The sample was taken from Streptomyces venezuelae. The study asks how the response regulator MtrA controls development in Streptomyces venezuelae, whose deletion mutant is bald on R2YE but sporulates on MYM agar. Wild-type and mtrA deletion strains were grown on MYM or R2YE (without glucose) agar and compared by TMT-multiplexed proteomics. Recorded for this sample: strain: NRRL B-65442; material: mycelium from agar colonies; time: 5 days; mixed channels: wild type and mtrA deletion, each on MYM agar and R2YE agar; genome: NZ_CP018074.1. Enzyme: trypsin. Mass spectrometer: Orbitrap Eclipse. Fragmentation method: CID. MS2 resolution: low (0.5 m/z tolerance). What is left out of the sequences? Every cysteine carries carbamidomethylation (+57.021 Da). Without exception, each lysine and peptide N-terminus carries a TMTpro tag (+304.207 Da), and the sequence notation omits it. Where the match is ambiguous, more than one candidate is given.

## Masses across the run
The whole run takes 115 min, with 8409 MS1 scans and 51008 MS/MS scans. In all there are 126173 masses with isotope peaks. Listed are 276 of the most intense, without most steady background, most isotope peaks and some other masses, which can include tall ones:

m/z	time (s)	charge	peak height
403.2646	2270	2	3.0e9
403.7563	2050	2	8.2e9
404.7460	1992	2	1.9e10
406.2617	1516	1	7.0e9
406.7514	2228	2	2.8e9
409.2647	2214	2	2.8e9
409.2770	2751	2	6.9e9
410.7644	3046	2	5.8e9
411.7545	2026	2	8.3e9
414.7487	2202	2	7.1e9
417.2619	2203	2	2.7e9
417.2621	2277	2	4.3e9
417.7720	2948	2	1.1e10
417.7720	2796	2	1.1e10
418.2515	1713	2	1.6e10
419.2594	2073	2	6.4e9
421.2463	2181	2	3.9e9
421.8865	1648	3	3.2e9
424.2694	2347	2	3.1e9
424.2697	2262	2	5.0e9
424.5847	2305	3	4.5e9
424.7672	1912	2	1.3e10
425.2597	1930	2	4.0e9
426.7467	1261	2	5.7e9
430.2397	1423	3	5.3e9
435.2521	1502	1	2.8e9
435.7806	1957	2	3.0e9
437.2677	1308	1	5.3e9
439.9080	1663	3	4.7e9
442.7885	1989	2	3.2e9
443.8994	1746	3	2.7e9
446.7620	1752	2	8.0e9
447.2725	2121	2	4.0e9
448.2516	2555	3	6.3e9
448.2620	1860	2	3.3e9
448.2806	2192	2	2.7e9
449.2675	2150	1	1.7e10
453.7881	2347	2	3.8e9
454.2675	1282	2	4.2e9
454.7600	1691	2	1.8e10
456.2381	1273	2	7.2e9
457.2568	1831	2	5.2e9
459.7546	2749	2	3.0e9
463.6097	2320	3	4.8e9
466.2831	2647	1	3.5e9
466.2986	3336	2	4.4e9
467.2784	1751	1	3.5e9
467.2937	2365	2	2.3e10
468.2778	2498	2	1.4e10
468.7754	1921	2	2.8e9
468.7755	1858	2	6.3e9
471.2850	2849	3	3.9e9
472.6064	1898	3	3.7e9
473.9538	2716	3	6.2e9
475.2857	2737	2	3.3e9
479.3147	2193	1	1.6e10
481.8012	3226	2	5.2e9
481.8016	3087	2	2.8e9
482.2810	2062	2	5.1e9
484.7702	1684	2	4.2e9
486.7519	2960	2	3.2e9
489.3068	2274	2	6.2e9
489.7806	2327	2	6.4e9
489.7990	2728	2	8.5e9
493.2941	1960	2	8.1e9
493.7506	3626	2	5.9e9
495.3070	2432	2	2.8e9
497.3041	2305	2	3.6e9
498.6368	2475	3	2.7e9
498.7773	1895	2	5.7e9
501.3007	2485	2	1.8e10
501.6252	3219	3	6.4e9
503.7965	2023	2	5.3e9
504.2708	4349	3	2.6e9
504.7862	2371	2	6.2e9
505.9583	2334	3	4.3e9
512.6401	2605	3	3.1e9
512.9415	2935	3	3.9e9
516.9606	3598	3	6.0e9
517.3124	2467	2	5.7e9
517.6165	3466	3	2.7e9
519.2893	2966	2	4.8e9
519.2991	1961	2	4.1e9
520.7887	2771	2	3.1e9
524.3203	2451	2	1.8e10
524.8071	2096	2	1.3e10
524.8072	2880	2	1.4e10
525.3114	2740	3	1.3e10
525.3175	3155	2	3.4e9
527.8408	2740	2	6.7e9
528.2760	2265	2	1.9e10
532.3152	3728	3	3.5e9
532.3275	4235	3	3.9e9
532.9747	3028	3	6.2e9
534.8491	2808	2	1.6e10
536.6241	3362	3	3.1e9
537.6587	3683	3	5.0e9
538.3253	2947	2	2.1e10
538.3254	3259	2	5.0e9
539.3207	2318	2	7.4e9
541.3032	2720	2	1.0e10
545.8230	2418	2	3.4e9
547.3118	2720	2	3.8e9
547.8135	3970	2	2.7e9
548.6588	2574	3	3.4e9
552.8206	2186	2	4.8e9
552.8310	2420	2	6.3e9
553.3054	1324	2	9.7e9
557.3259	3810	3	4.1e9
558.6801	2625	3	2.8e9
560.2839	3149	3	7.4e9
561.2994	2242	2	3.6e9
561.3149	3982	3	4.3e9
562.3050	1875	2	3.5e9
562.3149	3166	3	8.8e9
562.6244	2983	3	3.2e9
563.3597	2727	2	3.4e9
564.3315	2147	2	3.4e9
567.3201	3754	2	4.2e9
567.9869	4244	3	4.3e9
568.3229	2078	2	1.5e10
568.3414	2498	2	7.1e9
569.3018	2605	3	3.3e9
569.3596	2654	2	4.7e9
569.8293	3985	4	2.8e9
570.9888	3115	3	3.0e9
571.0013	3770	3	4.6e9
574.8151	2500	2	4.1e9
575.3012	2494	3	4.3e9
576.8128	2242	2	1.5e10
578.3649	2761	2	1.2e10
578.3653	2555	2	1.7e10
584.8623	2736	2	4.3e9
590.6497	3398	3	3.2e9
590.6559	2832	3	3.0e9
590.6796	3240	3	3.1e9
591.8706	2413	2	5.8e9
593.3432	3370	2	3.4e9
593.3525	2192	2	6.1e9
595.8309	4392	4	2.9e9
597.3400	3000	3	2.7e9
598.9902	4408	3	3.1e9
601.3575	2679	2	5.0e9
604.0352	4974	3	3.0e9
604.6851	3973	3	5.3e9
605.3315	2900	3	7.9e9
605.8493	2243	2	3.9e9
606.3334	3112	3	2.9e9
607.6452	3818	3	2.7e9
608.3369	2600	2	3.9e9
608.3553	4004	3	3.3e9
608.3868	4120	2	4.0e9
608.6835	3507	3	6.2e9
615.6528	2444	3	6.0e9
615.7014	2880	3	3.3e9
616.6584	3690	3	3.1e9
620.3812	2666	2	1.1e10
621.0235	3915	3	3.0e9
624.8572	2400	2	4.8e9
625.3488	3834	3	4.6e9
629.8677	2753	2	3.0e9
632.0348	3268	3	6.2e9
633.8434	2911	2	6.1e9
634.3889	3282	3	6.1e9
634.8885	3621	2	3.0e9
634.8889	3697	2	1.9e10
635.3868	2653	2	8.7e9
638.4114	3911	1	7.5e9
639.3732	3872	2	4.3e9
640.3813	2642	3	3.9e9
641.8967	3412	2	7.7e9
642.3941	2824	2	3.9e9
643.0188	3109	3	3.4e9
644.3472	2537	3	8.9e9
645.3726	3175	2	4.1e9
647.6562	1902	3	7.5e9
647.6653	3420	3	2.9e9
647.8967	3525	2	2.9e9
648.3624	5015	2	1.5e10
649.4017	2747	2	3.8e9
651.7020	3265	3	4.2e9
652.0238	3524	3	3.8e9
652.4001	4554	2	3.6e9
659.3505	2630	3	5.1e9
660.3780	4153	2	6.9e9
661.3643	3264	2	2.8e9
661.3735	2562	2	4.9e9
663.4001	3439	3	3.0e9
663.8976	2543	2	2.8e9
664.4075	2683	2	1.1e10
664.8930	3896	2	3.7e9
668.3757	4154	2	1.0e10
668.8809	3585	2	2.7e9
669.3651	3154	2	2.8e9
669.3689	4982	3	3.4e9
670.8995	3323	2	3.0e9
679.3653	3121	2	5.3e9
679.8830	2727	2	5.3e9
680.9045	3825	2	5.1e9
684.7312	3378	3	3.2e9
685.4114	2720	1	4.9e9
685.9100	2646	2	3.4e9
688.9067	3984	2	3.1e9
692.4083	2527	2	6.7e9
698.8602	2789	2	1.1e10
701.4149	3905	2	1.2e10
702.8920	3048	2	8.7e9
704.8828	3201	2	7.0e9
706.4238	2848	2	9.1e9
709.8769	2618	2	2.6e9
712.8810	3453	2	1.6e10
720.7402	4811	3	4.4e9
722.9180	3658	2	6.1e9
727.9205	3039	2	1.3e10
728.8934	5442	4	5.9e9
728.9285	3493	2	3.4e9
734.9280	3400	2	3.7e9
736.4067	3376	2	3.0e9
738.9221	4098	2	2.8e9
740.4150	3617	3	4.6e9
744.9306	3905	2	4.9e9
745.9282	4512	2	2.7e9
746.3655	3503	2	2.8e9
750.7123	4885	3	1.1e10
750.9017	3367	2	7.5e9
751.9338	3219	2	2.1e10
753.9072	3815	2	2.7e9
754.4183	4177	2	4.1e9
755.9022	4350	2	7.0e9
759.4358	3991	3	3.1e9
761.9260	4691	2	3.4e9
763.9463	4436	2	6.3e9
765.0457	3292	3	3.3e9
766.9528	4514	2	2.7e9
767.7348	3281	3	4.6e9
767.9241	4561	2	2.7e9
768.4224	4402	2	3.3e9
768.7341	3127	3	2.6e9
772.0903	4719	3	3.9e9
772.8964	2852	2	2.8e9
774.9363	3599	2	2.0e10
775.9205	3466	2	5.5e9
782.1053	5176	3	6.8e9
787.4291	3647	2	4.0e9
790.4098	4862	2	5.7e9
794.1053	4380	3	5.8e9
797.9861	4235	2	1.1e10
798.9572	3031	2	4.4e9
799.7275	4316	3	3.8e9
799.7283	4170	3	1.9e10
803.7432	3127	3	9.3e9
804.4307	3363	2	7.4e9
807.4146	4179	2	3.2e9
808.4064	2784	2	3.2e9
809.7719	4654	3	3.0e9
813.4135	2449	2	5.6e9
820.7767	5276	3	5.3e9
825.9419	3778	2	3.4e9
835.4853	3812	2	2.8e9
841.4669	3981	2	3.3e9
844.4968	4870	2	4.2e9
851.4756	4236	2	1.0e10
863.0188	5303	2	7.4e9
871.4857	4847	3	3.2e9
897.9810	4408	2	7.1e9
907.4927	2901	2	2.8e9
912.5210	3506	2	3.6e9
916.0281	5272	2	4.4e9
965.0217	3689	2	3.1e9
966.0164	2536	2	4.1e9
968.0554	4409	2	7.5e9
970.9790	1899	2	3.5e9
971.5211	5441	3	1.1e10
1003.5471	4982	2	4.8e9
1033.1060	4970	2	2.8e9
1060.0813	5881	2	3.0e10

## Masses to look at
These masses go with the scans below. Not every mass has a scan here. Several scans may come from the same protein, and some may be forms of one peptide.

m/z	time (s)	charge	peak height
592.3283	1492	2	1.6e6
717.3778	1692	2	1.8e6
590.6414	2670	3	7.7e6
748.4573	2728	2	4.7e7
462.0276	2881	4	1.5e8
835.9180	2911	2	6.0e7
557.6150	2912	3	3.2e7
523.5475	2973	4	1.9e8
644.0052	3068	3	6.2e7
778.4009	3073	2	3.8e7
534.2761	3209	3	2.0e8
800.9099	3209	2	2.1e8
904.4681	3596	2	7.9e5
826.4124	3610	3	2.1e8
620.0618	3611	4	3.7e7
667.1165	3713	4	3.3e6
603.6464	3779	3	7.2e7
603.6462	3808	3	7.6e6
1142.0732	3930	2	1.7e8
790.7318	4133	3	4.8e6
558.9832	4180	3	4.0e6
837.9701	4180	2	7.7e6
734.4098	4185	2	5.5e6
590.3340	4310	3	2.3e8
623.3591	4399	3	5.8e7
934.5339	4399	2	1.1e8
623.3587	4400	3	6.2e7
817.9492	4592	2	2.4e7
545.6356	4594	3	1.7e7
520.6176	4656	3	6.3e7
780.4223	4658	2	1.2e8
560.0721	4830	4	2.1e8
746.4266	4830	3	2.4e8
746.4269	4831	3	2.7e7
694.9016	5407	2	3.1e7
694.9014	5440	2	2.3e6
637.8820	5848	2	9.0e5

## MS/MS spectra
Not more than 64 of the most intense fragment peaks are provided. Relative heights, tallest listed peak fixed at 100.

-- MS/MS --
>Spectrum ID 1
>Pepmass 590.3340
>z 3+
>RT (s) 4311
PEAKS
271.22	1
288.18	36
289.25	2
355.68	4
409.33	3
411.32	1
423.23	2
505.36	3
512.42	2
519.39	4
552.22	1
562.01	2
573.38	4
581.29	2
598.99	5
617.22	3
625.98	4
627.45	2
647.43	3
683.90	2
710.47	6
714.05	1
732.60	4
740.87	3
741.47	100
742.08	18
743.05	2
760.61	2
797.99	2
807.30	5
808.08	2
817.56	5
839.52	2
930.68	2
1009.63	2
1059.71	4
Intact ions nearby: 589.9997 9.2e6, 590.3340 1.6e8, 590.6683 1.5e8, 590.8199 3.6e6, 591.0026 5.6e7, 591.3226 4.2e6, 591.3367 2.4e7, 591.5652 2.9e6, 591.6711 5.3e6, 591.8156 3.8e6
Best candidate: VDQLGLEHGLDLR
Match probability: 99%
Source protein: Regulator (DEJ46_28870, A0A5P2AWH9)
Ions assigned:
741.47 → b11^2
288.18 → y2
710.47 → y6
817.56 → b5
598.99 → b8^2
519.39 → b2
573.38 → y5
625.98 → y11^2
355.68 → y6^2
1059.71 → b7
505.36 → y9^2
647.43 → b3
627.45 → b9^2
930.68 → b6
797.99 → b12^2
839.52 → y7
1009.63 → y9

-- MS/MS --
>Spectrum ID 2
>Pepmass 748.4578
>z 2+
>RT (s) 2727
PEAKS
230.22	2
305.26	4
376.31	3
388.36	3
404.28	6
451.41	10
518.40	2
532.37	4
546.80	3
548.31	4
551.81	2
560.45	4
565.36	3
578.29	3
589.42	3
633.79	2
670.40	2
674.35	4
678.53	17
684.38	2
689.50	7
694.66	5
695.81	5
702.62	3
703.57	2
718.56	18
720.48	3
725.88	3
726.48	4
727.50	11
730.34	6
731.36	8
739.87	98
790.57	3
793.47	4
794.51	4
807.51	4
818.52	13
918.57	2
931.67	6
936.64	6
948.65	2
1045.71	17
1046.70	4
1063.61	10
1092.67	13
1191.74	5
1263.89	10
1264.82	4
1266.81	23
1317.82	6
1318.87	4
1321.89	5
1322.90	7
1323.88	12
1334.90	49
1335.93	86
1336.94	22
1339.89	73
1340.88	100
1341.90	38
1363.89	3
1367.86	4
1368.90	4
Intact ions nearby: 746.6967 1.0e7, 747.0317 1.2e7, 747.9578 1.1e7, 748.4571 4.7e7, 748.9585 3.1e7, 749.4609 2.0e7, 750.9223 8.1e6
Best candidate: VREELNK
Match probability: 90%
Source protein: CCA tRNA nucleotidyltransferase (DEJ46_19730, A0A5P2ASS7)
Ions assigned:
739.87 → prec-18^2
678.53 → y3
1045.71 → b6
1092.67 → y6
818.52 → b4
451.41 → y1
689.50 → b3
936.64 → y5
931.67 → b5
807.51 → y4
1046.70 → b6 iso1
560.45 → b2
532.37 → a2
565.36 → y2
376.31 → a1
918.57 → y5-18

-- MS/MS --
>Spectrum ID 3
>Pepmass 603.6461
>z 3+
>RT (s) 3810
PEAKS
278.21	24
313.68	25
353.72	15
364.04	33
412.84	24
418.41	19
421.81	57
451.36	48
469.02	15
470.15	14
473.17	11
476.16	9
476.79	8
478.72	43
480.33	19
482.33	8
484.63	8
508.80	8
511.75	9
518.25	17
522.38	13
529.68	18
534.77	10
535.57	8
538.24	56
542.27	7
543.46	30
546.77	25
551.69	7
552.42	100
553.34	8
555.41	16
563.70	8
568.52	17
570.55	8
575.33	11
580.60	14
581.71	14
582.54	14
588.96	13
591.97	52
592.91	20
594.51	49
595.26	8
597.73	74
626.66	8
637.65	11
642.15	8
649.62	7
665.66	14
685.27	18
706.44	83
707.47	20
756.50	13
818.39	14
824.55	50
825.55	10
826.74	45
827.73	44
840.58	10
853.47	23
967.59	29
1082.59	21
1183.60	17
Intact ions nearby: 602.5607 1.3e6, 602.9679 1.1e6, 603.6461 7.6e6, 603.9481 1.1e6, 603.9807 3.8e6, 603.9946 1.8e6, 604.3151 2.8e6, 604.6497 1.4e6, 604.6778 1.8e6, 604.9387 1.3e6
Best candidate: LHATN[+0.9840]NFPEFTGR
Match probability: 98%
Source protein: Glutamate synthase [NADPH] small chain (gltD, A0A5P2AYM9)
Ions assigned:
552.42 → b7^2
706.44 → y6
597.73 → prec-18^3
421.81 → b5^2
591.97 → b8-18^2 or y10^2
824.55 → b5-18
478.72 → b6^2
543.46 → b7-18^2
967.59 → y8
278.21 → b2^2
853.47 → y7
1082.59 → y9
707.47 → y6 iso1
418.41 → b1
480.33 → y4
1183.60 → y10
555.41 → b2
353.72 → y6^2
665.66 → b9^2
484.63 → y8^2

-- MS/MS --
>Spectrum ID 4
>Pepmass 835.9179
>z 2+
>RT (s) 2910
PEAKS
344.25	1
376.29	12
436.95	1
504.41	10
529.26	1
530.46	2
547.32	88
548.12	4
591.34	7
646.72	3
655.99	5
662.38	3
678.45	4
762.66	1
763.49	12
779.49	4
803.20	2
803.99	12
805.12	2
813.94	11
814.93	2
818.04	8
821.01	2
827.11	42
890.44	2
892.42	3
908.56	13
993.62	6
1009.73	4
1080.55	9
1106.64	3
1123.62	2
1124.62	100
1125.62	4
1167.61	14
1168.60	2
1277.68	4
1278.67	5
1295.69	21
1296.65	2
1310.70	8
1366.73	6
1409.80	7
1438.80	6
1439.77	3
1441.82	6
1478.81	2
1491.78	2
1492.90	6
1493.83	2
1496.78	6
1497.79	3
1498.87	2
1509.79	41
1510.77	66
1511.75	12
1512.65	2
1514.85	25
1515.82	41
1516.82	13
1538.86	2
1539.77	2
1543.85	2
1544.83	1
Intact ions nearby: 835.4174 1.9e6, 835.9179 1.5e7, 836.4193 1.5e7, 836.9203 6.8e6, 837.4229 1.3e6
Best candidate: AQSSTETDWVSR
Match probability: 99%
Source protein: Lysine--tRNA ligase (lysS, A0A5P2D8A7)
Ions assigned:
1124.62 → b8
547.32 → y4
827.11 → prec-18^2
1295.69 → y11
1167.61 → y10
908.56 → b6
376.29 → b1
763.49 → y6
504.41 → b2
1080.55 → y9
1310.70 → b9
1409.80 → b10
591.34 → b3
1496.78 → b11
993.62 → y8
1278.67 → y11-17
1009.73 → b7
1277.68 → y11-18
779.49 → b5
678.45 → b4
1125.62 → b8 iso1
1497.79 → b11 iso1
892.42 → y7
662.38 → y5
1106.64 → b8-18
1168.60 → y10 iso1
1296.65 → y11 iso1
1478.81 → b11-18

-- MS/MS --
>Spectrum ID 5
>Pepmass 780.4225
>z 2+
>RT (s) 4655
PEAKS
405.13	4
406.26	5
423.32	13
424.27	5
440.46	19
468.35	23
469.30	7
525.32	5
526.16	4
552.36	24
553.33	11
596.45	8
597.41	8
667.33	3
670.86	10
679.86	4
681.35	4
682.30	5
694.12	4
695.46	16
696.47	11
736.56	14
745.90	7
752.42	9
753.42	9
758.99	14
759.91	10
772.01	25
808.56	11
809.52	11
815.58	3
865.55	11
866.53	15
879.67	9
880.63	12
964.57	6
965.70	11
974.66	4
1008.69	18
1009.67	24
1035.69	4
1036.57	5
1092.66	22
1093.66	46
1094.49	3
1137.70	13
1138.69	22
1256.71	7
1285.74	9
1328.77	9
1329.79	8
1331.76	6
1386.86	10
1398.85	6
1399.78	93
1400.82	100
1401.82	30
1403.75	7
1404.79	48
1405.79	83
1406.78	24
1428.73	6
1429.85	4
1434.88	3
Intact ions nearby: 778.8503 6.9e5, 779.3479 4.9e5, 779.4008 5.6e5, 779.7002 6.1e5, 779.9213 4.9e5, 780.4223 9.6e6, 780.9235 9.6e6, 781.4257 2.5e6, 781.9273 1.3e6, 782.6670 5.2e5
Best candidate: YGAVLAEEFTR
Match probability: 99%
Source protein: Acyl-[acyl-carrier-protein] dehydrogenase MbtN (DEJ46_06910, A0A5P2ARG3)
Ions assigned:
552.36 → y4
468.35 → b1
1092.66 → y10
440.46 → a1
1008.69 → b7
695.46 → b4
423.32 → y3
1137.70 → b8
808.56 → b5
865.55 → y7
553.33 → y4 iso1
752.42 → y6
879.67 → b6
596.45 → b3
469.30 → b1 iso1
1256.71 → a9
964.57 → y8
525.32 → b2
424.27 → y3 iso1
406.26 → y3-17
681.35 → y5
1035.69 → y9

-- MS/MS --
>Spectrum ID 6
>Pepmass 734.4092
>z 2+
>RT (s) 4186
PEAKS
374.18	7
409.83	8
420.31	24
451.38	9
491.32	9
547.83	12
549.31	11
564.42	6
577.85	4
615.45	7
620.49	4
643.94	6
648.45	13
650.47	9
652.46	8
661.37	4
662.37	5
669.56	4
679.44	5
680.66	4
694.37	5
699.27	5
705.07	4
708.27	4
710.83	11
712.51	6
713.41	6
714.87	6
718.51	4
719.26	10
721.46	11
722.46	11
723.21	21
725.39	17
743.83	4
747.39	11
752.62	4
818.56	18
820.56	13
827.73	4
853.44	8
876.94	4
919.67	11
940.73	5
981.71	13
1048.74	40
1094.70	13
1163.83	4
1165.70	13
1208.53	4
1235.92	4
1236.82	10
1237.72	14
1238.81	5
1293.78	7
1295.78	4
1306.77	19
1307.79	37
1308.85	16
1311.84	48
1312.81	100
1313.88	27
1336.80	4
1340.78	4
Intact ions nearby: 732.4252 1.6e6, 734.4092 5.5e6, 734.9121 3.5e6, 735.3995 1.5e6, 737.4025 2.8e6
Best candidate: DEVVAYIAAGR
Match probability: 99%
Source protein: histidine kinase (DEJ46_12585, A0A5P2APB0)
Ions assigned:
1048.74 → y10
420.31 → b1
818.56 → b5
725.39 → prec-18^2
820.56 → y8
1094.70 → b7
1165.70 → b8
981.71 → b6
648.45 → b3
721.46 → y7
549.31 → b2
919.67 → y9
747.39 → b4
1236.82 → b9
650.47 → y6
1293.78 → b10
374.18 → y4
620.49 → a3

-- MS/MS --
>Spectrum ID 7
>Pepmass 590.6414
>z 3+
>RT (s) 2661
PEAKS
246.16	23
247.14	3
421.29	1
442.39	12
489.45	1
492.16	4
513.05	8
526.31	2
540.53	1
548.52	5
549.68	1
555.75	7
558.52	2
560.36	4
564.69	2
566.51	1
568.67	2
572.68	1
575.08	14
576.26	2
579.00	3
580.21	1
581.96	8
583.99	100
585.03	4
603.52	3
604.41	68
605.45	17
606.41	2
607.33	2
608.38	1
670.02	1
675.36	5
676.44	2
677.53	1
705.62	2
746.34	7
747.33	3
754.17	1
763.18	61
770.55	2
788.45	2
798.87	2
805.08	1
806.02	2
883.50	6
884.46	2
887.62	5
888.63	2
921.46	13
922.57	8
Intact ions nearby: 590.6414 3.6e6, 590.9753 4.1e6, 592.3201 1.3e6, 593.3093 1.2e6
Best candidate: LADPSVHADQAN[+0.9840]AR
Match probability: 98%
Source protein: Peptide chain release factor 1 (prfA, A0A5P2ANF2)
Ions assigned:
583.99 → y11^2
604.41 → b3
763.18 → b12^2
246.16 → y2
605.45 → b3 iso1
575.08 → y11-18^2
442.39 → y8^2
513.05 → b7^2
746.34 → y7
883.50 → y8
887.62 → b6
548.52 → b8^2
675.36 → y6
560.36 → y5
747.33 → y7 iso1
526.31 → y10-18^2
884.46 → y8 iso1
676.44 → y6 iso1
888.63 → b6 iso1

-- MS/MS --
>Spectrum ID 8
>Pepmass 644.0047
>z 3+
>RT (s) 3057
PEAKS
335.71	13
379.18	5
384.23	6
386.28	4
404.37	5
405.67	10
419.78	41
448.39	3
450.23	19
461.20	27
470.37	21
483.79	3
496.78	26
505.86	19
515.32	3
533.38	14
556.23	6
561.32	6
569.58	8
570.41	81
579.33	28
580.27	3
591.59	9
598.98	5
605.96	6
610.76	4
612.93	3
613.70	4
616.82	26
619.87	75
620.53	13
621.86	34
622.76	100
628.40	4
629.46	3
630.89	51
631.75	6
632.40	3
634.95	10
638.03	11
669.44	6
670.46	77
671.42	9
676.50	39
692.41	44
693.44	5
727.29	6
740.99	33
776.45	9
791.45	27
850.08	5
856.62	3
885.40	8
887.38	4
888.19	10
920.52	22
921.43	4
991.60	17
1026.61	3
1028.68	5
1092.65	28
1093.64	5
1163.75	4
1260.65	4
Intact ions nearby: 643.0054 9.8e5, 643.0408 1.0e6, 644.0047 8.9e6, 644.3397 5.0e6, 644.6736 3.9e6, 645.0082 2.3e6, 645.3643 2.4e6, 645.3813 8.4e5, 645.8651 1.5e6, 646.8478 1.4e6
Best candidate: VEHPATAEVLEAM[+15.9949]GR
Match probability: 99%
Source protein: Uncharacterized protein (DEJ50_25725, A0A5P2D851)
Ions assigned:
570.41 → b8^2
670.46 → b3
619.87 → b9^2
630.89 → y12^2
692.41 → y6
419.78 → b5^2
676.50 → b10^2
621.86 → y12-18^2
740.99 → b11^2
1092.65 → y10
579.33 → y5
791.45 → y7
920.52 → y8
470.37 → b6^2
450.23 → y4
505.86 → b7^2
991.60 → y9
533.38 → b2
335.71 → b3^2
638.03 → prec-18^3
776.45 → b12^2
671.42 → b3 iso1
384.23 → b4^2
404.37 → b1
379.18 → y3
850.08 → b13^2
1093.64 → y10 iso1
693.44 → y6 iso1
1163.75 → y11
921.43 → y8 iso1
1260.65 → y12
515.32 → b2-18
580.27 → y5 iso1

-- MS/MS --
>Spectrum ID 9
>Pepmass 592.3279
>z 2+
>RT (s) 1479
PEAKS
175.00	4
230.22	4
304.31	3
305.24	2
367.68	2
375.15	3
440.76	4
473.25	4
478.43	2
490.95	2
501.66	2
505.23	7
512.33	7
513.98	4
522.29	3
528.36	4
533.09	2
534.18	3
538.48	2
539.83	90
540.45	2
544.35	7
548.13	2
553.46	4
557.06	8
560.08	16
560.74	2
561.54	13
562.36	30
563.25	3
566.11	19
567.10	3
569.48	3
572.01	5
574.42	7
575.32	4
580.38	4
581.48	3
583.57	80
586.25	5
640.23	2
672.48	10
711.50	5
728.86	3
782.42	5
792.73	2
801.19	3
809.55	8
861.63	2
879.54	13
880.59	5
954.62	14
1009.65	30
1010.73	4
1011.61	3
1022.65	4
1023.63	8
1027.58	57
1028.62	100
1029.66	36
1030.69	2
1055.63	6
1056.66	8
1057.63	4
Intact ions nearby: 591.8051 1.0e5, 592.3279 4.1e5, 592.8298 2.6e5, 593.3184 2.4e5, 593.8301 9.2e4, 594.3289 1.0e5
Best candidate: PAAQHAER
Match probability: 99%
Source protein: Regulator (DEJ46_28870, A0A5P2AWH9)
Ions assigned:
583.57 → prec-18^2
1009.65 → b7
672.48 → b4
809.55 → b5
544.35 → b3
512.33 → y4
782.42 → y7
711.50 → y6
880.59 → b6
1010.73 → b7 iso1
304.31 → y2

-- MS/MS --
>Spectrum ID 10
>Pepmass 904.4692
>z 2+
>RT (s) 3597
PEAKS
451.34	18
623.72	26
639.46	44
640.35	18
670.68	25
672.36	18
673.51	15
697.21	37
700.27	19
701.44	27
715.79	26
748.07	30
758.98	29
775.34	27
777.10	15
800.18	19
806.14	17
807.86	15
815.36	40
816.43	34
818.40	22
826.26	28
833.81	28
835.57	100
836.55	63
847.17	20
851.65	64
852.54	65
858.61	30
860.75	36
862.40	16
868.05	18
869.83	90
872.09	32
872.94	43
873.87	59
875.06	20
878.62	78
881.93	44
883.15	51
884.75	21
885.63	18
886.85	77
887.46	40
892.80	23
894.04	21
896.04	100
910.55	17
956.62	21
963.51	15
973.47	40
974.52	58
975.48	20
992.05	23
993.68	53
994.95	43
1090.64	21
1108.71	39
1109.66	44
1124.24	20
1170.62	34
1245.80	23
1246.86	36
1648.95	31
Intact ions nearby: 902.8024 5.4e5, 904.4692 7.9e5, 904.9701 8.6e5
Best candidate: no confident match

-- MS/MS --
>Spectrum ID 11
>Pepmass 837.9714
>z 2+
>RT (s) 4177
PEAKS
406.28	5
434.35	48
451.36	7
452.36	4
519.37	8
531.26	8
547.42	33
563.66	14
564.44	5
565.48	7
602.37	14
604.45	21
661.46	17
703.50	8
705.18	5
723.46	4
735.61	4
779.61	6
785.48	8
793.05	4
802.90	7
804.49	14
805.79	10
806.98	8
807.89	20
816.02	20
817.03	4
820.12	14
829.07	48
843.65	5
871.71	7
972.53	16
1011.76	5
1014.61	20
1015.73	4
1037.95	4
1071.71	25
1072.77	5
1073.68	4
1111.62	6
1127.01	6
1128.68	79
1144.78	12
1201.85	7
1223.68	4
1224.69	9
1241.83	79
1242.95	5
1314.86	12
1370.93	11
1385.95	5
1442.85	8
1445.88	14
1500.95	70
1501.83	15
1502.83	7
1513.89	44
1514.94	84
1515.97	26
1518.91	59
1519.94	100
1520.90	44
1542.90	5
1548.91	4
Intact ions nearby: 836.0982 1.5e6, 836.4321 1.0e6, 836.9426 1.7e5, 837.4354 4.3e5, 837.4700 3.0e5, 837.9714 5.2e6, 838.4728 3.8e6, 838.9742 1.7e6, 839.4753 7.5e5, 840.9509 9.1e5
Best candidate: ELGGPLTTAGLADR
Match probability: 99%
Source protein: Transcriptional regulator (DEJ46_21640, A0A5P2AT48)
Ions assigned:
1241.83 → y13
1128.68 → y12
1500.95 → b13
434.35 → b1
829.07 → prec-18^2
547.42 → b2
1071.71 → y11
604.45 → b3
1014.61 → y10
661.46 → b4
972.53 → b7
1501.83 → b13 iso1
602.37 → y6
804.49 → y8
1314.86 → b11
1144.78 → b9
1224.69 → y13-17
703.50 → y7
531.26 → y5
519.37 → a2
1201.85 → b10
871.71 → b6
1111.62 → y12-17
1242.95 → y13 iso1
1072.77 → y11 iso1
1385.95 → b12
406.28 → a1
843.65 → a6
1073.68 → b8
1223.68 → y13-18
1015.73 → y10 iso1

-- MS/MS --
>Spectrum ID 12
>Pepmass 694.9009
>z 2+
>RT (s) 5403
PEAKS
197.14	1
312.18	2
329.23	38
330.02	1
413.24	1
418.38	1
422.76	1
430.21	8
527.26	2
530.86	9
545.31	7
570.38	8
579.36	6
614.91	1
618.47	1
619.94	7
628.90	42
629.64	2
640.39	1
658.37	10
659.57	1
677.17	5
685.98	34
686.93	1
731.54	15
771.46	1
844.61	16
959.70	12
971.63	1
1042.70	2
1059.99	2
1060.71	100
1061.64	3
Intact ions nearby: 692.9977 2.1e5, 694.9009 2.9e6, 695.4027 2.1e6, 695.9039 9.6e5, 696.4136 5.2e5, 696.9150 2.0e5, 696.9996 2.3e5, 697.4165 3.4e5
Best candidate: IEAILDTPVN
Match probability: 99%
Source protein: Nicotinate-nucleotide--dimethylbenzimidazole phosphoribosyltransferase (cobT, A0A5P2B4G9)
Ions assigned:
1060.71 → b7
329.23 → y3
685.98 → prec-18^2
844.61 → b5
731.54 → b4
959.70 → b6
658.37 → y6
430.21 → y4
545.31 → y5
1061.64 → b7 iso1
312.18 → y3-17
1042.70 → b7-18
418.38 → b1
618.47 → b3
640.39 → y6-18
659.57 → y6 iso1

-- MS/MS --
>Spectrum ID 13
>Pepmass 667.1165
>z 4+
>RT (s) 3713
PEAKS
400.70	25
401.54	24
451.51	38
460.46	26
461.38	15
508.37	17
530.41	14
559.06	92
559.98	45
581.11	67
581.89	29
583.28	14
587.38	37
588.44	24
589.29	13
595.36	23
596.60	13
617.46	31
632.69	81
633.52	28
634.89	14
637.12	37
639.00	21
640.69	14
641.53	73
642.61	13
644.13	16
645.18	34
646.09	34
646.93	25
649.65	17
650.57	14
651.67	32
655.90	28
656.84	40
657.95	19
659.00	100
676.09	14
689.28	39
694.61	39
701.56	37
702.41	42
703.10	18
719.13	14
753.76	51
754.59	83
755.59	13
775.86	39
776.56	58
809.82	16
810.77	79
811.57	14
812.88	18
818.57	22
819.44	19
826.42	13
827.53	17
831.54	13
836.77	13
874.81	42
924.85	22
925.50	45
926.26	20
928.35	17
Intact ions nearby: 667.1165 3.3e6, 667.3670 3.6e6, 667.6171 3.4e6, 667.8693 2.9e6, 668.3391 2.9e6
Best candidate: QGAASVTQLEIM[+15.9949]PKPGEER
Match probability: 99%
Source protein: a variant or close relative of Glutamate synthase [NADPH] small chain (gltD, A0A5P2AYM9)
Ions assigned:
581.11 → b9^2
753.76 → y10^2
775.86 → b12^2
689.28 → y9^2
587.38 → y5
818.57 → b6

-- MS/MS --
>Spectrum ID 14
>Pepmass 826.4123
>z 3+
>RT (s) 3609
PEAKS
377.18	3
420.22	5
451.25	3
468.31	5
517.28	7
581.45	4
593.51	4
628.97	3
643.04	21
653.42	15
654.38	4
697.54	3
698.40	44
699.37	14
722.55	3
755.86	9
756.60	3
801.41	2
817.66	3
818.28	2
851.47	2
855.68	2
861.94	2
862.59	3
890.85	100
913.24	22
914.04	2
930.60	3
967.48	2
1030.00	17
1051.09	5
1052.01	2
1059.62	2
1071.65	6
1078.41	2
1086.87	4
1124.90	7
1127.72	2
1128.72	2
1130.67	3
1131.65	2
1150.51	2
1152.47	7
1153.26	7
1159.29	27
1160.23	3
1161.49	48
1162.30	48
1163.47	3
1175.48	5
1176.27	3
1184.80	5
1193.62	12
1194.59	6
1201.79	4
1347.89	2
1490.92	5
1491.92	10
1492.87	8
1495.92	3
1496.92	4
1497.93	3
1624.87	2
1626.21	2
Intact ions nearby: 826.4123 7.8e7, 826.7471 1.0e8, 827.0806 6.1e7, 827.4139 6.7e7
Best candidate: DYDGPKPEQADFEAMR
Match probability: 98%
Source protein: AG2 protein (DEJ46_24840, A0A5P2AV78)
Ions assigned:
890.85 → y13^2
698.40 → b3
913.24 → b11^2
643.04 → b6^2
653.42 → y5
699.37 → b3 iso1
1193.62 → y10
755.86 → b8^2
1194.59 → y10 iso1
1051.09 → b13^2
654.38 → y5 iso1
1086.87 → b14^2
377.18 → y3
855.68 → b10^2
861.94 → y12^2
967.48 → y8

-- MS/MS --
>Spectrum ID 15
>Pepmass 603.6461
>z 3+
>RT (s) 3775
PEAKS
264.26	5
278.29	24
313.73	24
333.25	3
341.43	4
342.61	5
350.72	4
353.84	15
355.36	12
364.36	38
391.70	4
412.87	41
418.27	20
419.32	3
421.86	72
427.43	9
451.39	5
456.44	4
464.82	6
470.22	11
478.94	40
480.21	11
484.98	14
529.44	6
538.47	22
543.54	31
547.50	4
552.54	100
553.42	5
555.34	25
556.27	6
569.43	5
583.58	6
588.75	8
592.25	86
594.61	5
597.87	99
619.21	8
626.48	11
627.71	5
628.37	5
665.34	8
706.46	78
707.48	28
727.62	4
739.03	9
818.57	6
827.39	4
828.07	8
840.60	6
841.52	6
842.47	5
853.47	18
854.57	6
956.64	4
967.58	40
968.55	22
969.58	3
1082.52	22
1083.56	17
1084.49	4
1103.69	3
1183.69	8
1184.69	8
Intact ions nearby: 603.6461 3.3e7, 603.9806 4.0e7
Same precursor as scan 3. The peaks in common include scan 3's b7^2, b9^2, y4, y6, y6^2, y7, y8 and y9.
Best candidate: LHATN[+0.9840]NFPEFTGR
Match probability: 90%
Alternative assignments: LHATNN[+0.9840]FPEFTGR (prob. 10%)
The site of the modification is ambiguous.
Source protein: Glutamate synthase [NADPH] small chain (gltD, A0A5P2AYM9)
Ions assigned for the leading candidate:
552.54 → b7^2
597.87 → prec-18^3
592.25 → y10^2
706.46 → y6
421.86 → b5^2
478.94 → b6^2
967.58 → y8
364.36 → b4^2
543.54 → b7-18^2
707.48 → y6 iso1
555.34 → b2
313.73 → b3^2
278.29 → b2^2
968.55 → y8 iso1
1082.52 → y9
418.27 → b1
853.47 → y7
1083.56 → y9 iso1
353.84 → y6^2
626.48 → b3
480.21 → y4
470.22 → b6-18^2 or b6-17^2
739.03 → b10^2
427.43 → y7^2
665.34 → b9^2
854.57 → y7 iso1
556.27 → b2 iso1
956.64 → b6
727.62 → b4
333.25 → y3
419.32 → b1 iso1
1103.69 → b7

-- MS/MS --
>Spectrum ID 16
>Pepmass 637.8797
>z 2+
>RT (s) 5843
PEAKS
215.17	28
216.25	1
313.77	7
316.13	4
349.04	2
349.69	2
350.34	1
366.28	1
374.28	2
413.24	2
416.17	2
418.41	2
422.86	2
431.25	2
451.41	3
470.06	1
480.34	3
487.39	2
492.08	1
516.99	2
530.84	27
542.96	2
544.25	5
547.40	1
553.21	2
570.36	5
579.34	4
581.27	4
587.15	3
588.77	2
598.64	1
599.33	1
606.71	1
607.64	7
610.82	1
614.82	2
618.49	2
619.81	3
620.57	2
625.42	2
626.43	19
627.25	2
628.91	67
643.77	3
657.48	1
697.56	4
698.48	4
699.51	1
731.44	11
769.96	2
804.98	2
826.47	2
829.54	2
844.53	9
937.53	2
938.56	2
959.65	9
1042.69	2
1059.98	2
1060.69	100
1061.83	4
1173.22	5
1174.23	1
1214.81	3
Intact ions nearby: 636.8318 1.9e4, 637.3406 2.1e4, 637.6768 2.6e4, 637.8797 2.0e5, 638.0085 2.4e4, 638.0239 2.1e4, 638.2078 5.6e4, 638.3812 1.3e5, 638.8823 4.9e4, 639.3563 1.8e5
Relative to scan 12, the neutral mass is about 114.04 Da lighter. Recurring here: that scan's b1, b3, b4, b5, b6 and b7. Moved by the same mass: scan 12's y3 to 215.17 (y2 here), y4 to 316.13 (y3 here), y6 to 544.25 (y5 here).
Best candidate: IEAILDTPV
Match probability: 99%
Source protein: Nicotinate-nucleotide--dimethylbenzimidazole phosphoribosyltransferase (cobT, A0A5P2B4G9)
Ions assigned:
1060.69 → b7
628.91 → prec-18^2
215.17 → y2
731.44 → b4
844.53 → b5
959.65 → b6
544.25 → y5
316.13 → y3
1061.83 → b7 iso1
618.49 → b3
413.24 → y4-18
826.47 → b5-18
418.41 → b1

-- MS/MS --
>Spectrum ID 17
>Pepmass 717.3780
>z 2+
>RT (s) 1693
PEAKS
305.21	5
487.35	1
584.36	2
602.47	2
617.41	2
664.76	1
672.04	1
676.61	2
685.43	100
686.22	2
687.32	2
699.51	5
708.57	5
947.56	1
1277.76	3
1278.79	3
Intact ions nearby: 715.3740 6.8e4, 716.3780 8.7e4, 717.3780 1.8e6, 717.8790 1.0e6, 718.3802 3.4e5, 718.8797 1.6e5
Best candidate: QTM[+15.9949]HELAQR
Match probability: 60%
Source protein: Nicotinate-nucleotide--dimethylbenzimidazole phosphoribosyltransferase (cobT, A0A5P2B4G9), if the peptide is right
Ions assigned:
708.57 → prec-18^2
947.56 → b5

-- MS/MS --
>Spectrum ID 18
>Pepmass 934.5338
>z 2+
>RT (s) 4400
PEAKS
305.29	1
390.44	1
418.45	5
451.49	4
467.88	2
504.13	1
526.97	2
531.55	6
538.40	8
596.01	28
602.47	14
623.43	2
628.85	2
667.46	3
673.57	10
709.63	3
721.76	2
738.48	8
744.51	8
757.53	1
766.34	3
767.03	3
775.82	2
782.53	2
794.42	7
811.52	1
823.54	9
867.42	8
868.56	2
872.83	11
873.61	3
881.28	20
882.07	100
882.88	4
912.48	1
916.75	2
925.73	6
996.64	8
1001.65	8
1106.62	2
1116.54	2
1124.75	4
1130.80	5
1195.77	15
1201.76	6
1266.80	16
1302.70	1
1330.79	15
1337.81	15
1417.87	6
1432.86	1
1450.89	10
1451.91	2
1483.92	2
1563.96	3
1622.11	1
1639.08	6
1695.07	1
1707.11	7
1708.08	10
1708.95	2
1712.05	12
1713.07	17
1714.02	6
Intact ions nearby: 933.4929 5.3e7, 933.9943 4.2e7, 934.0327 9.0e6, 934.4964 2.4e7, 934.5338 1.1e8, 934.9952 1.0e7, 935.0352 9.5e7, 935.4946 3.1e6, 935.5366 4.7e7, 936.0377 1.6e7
Best candidate: LLAAAQEEAESK
Match probability: 99%
Source protein: Peptide chain release factor 1 (prfA, A0A5P2ANF2)
Ions assigned:
1266.80 → y9
1195.77 → y8
1330.79 → b10
1337.81 → y10
602.47 → b3
872.83 → b6
673.57 → b4
1450.89 → y11
744.51 → b5
1001.65 → b7
867.42 → y5
538.40 → y2
738.48 → y4
996.64 → y6
925.73 → prec-18^2
1417.87 → b11
531.55 → b2
1201.76 → b9
418.45 → b1
1130.80 → b8
451.49 → y1
1124.75 → y7
667.46 → y3
1451.91 → y11 iso1
1106.62 → y7-18
868.56 → y5 iso1
1432.86 → y11-18
390.44 → a1

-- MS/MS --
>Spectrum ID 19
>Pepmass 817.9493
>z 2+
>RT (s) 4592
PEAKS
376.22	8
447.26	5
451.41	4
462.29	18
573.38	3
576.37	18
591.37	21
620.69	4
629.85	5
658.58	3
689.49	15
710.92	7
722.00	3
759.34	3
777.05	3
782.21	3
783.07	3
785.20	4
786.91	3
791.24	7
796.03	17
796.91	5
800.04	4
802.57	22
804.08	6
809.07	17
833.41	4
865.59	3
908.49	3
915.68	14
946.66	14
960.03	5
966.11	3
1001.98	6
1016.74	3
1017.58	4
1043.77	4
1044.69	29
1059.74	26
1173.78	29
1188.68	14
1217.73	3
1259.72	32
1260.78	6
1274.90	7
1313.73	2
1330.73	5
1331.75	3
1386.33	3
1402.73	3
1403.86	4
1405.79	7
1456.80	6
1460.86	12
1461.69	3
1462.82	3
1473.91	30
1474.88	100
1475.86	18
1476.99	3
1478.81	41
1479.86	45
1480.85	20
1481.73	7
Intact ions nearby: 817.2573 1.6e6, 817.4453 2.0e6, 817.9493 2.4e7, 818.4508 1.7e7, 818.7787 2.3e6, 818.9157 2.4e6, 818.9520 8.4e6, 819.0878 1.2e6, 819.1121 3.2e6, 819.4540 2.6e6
Best candidate: AAELLLEETGER
Match probability: 99%
Source protein: LacI family transcriptional regulator (DEJ46_04970, A0A5P2AK14)
Ions assigned:
1259.72 → y11
1044.69 → b7
1173.78 → b8
1059.74 → y9
802.57 → b5
591.37 → y5
462.29 → y4
576.37 → b3
809.07 → prec-18^2
689.49 → b4
1188.68 → y10
915.68 → b6
946.66 → y8
1460.86 → b11
376.22 → b1
1274.90 → b9
1260.78 → y11 iso1
447.26 → b2
833.41 → y7
573.38 → y5-18
1461.69 → b11 iso1
1016.74 → a7
1313.73 → b10-18

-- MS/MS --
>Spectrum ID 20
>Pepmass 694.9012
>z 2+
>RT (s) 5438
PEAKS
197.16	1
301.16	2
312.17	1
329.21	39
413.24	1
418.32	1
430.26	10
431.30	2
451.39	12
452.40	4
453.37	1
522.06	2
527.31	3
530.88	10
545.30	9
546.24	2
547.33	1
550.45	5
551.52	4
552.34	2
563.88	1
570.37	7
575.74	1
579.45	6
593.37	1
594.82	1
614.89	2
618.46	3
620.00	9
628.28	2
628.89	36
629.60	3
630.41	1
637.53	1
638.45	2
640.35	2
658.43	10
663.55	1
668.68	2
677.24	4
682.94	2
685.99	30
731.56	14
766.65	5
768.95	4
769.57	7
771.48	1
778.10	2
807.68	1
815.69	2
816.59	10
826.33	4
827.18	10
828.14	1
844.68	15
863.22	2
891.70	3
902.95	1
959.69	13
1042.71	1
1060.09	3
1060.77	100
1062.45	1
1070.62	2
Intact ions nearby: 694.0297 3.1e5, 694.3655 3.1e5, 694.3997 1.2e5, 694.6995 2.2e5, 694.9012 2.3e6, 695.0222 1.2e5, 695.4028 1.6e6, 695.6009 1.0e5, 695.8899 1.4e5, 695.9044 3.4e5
Same precursor as scan 12. The peaks in common include that scan's b4, b5, b6, b7, y3, y4, y5 and y6.
Best candidate: IEAILDTPVN
Match probability: 99%
Source protein: Nicotinate-nucleotide--dimethylbenzimidazole phosphoribosyltransferase (cobT, A0A5P2B4G9)
Ions assigned:
1060.77 → b7
329.21 → y3
685.99 → prec-18^2
844.68 → b5
731.56 → b4
959.69 → b6
430.26 → y4
658.43 → y6
816.59 → a5
545.30 → y5
618.46 → b3
527.31 → y5-18
431.30 → y4 iso1
546.24 → y5 iso1

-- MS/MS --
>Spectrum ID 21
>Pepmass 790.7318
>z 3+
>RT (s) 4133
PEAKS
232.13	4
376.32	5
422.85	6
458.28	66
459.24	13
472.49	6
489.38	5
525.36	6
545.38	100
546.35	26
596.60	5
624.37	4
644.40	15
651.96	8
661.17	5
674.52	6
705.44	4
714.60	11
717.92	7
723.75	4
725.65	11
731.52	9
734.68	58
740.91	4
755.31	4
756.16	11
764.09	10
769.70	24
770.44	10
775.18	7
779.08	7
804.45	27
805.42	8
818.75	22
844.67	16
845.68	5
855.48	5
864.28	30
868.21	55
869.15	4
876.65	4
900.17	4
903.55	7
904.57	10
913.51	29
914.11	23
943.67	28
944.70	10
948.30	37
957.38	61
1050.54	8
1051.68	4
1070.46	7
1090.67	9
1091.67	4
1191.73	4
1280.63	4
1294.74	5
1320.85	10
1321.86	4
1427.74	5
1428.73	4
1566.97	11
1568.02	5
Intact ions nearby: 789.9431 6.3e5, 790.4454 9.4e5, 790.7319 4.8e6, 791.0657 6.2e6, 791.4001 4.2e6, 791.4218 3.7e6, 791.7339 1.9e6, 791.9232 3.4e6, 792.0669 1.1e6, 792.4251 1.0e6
Best candidate: ALGGAGLVM[+15.9949]TEM[+15.9949]VCVSPEGR
Match probability: 99%
Source protein: Bifunctional salicylyl-CoA 5-hydroxylase/oxidoreductase (DEJ50_07470, A0A5P2D3I3)
Ions assigned:
545.38 → y5
458.28 → y4
957.38 → b16^2
734.68 → b12^2
948.30 → b16-18^2
864.28 → b14^2
943.67 → b8
804.45 → y7
844.67 → b7
644.40 → y6
459.24 → y4 iso1
1566.97 → b13
714.60 → y12^2
725.65 → b12-18^2
944.70 → b8 iso1
764.09 → y13^2
1320.85 → b11
1090.67 → b9
731.52 → b6
805.42 → y7 iso1
1050.54 → y9
651.96 → b11-18^2
903.55 → y8
775.18 → b13-18^2
674.52 → b5
422.85 → b7^2
489.38 → b2
376.32 → b1
1568.02 → b13 iso1
661.17 → b11^2
1427.74 → y12
596.60 → b10^2
845.68 → b7 iso1
1091.67 → b9 iso1
232.13 → y2
1321.86 → b11 iso1
1051.68 → y9 iso1
1191.73 → b10
705.44 → y12-18^2
1280.63 → y11
1428.73 → y12 iso1

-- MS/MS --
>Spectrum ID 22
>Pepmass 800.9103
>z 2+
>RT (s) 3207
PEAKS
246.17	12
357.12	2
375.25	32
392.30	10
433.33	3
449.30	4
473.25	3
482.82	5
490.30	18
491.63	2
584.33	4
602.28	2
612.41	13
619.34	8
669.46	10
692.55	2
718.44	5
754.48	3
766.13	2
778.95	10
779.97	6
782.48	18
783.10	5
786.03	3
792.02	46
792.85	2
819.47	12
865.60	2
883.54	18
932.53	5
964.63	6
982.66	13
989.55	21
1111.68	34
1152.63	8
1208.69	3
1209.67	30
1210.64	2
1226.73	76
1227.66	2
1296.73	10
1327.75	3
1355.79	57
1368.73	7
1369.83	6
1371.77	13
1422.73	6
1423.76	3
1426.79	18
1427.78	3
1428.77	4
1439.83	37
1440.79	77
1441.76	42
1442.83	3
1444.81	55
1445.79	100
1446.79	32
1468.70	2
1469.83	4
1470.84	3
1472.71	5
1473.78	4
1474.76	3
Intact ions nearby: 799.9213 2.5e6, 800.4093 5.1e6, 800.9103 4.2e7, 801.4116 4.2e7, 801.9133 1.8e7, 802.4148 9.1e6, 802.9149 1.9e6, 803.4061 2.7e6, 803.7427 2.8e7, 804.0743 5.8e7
Best candidate: SGYGLTVEDEAR
Match probability: 99%
Source protein: Imidazolonepropionase (hutI, A0A5P2AU76)
Ions assigned:
1226.73 → b9
1355.79 → b10
792.02 → prec-18^2
1111.68 → b8
375.25 → y3
1209.67 → y11
989.55 → y9
883.54 → b6
782.48 → b5
1426.79 → b11
490.30 → y4
982.66 → b7
612.41 → b3
246.17 → y2
819.47 → y7
669.46 → b4
392.30 → b1
1152.63 → y10
619.34 → y5
964.63 → b7-18
718.44 → y6
932.53 → y8
449.30 → b2
584.33 → a3
1427.78 → b11 iso1
473.25 → y4-17
1208.69 → b9-18
1327.75 → a10
754.48 → a5
865.60 → b6-18
1210.64 → y11 iso1
1227.66 → b9 iso1
602.28 → y5-17

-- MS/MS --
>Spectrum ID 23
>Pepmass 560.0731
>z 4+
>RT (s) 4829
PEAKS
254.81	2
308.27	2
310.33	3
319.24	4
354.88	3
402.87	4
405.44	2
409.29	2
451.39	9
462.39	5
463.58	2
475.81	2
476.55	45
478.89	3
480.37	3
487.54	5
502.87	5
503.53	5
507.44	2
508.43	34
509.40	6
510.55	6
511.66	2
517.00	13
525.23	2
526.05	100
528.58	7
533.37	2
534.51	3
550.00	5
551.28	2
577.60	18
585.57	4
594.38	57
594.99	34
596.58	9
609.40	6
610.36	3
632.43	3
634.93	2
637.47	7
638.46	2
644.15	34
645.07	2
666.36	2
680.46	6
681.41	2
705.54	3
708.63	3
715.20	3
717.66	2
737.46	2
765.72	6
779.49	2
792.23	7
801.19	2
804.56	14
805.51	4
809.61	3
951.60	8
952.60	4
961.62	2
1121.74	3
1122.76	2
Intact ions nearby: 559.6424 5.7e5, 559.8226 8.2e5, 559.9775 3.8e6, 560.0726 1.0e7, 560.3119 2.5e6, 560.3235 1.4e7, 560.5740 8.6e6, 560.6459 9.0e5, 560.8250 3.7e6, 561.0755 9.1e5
Best candidate: VVEGDFVAPPITAEGK
Match probability: 99%
Source protein: Glutamate synthase [NADPH] small chain (gltD, A0A5P2AYM9)
Ions assigned:
526.05 → b7^2
594.38 → y9^2
476.55 → b6^2
644.15 → y10^2
508.43 → y2
804.56 → b5
451.39 → y1
951.60 → b6
637.47 → y3
509.40 → y2 iso1
503.53 → b2
805.51 → b5 iso1
952.60 → b6 iso1
319.24 → y3^2
1121.74 → b8
632.43 → b3
354.88 → y4^2
809.61 → y5
717.66 → y11^2
405.44 → y5^2
1122.76 → b8 iso1
638.46 → y3 iso1

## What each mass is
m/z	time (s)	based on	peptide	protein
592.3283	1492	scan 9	PAAQHAER	Regulator (A0A5P2AWH9)
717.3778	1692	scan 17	QTM[+15.9949]HELAQR (uncertain)	cobT, if the peptide is right
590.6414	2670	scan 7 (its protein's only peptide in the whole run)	LADPSVHADQAN[+0.9840]AR	prfA (rests on one peptide)
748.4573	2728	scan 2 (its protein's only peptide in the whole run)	VREELNK	CCA tRNA nucleotidyltransferase (A0A5P2ASS7) (rests on one peptide)
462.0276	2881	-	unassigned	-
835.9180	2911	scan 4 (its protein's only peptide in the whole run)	AQSSTETDWVSR	lysS (rests on one peptide)
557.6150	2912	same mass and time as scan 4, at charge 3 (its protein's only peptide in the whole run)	AQSSTETDWVSR	lysS (rests on one peptide)
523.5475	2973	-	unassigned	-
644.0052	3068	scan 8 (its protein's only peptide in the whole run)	VEHPATAEVLEAM[+15.9949]GR	Uncharacterized protein (A0A5P2D851) (rests on one peptide)
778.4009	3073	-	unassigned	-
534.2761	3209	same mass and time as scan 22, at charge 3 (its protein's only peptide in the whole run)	SGYGLTVEDEAR	hutI (rests on one peptide)
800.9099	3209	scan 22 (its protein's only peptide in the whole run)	SGYGLTVEDEAR	hutI (rests on one peptide)
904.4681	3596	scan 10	unassigned	-
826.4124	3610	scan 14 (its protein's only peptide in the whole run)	DYDGPKPEQADFEAMR	AG2 protein (A0A5P2AV78) (rests on one peptide)
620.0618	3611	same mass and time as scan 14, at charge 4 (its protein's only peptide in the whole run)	DYDGPKPEQADFEAMR	AG2 protein (A0A5P2AV78) (rests on one peptide)
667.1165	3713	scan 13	QGAASVTQLEIM[+15.9949]PKPGEER	a variant or close relative of gltD
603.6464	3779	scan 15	LHATN[+0.9840]NFPEFTGR (site uncertain)	gltD
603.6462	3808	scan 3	LHATN[+0.9840]NFPEFTGR	gltD
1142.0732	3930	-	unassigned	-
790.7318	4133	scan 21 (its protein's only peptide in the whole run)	ALGGAGLVM[+15.9949]TEM[+15.9949]VCVSPEGR	Bifunctional salicylyl-CoA 5-hydroxylase/oxidoreductase (A0A5P2D3I3) (rests on one peptide)
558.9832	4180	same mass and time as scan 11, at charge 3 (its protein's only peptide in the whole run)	ELGGPLTTAGLADR	Transcriptional regulator (A0A5P2AT48) (rests on one peptide)
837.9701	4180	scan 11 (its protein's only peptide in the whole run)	ELGGPLTTAGLADR	Transcriptional regulator (A0A5P2AT48) (rests on one peptide)
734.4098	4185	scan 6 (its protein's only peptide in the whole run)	DEVVAYIAAGR	histidine kinase (A0A5P2APB0) (rests on one peptide)
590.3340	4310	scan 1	VDQLGLEHGLDLR	Regulator (A0A5P2AWH9)
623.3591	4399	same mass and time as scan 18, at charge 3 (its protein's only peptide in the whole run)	LLAAAQEEAESK	prfA (rests on one peptide)
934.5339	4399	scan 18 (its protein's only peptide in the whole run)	LLAAAQEEAESK	prfA (rests on one peptide)
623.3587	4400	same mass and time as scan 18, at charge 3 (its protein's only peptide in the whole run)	LLAAAQEEAESK	prfA (rests on one peptide)
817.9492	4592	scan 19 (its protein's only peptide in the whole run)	AAELLLEETGER	LacI family transcriptional regulator (A0A5P2AK14) (rests on one peptide)
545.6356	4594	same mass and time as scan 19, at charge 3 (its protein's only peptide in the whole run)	AAELLLEETGER	LacI family transcriptional regulator (A0A5P2AK14) (rests on one peptide)
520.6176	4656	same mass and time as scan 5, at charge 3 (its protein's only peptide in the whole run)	YGAVLAEEFTR	Acyl-[acyl-carrier-protein] dehydrogenase MbtN (A0A5P2ARG3) (rests on one peptide)
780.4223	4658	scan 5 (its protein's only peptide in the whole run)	YGAVLAEEFTR	Acyl-[acyl-carrier-protein] dehydrogenase MbtN (A0A5P2ARG3) (rests on one peptide)
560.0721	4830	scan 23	VVEGDFVAPPITAEGK	gltD
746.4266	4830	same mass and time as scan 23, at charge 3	VVEGDFVAPPITAEGK	gltD
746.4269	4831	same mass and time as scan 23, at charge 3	VVEGDFVAPPITAEGK	gltD
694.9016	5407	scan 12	IEAILDTPVN	cobT
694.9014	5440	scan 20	IEAILDTPVN	cobT
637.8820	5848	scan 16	IEAILDTPV	cobT

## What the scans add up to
- Scans 1 and 9: 2 peptides of Regulator (DEJ46_28870, A0A5P2AWH9). These scans cover residues 32-44 and 428-435 of its 518 residues.
- Scans 3, 13, 15 and 23: 3 peptides of Glutamate synthase [NADPH] small chain (gltD, A0A5P2AYM9) or of its close relatives.
- Scans 7 and 18: 2 peptides of Peptide chain release factor 1 (prfA, A0A5P2ANF2). These scans cover residues 19-32 and 280-291 of its 358 residues.
- Scans 12, 16 and 20: 2 peptides of Nicotinate-nucleotide--dimethylbenzimidazole phosphoribosyltransferase (cobT, A0A5P2B4G9). These scans cover residues 698-707 of its 1175 residues. Scan 17 may belong here too.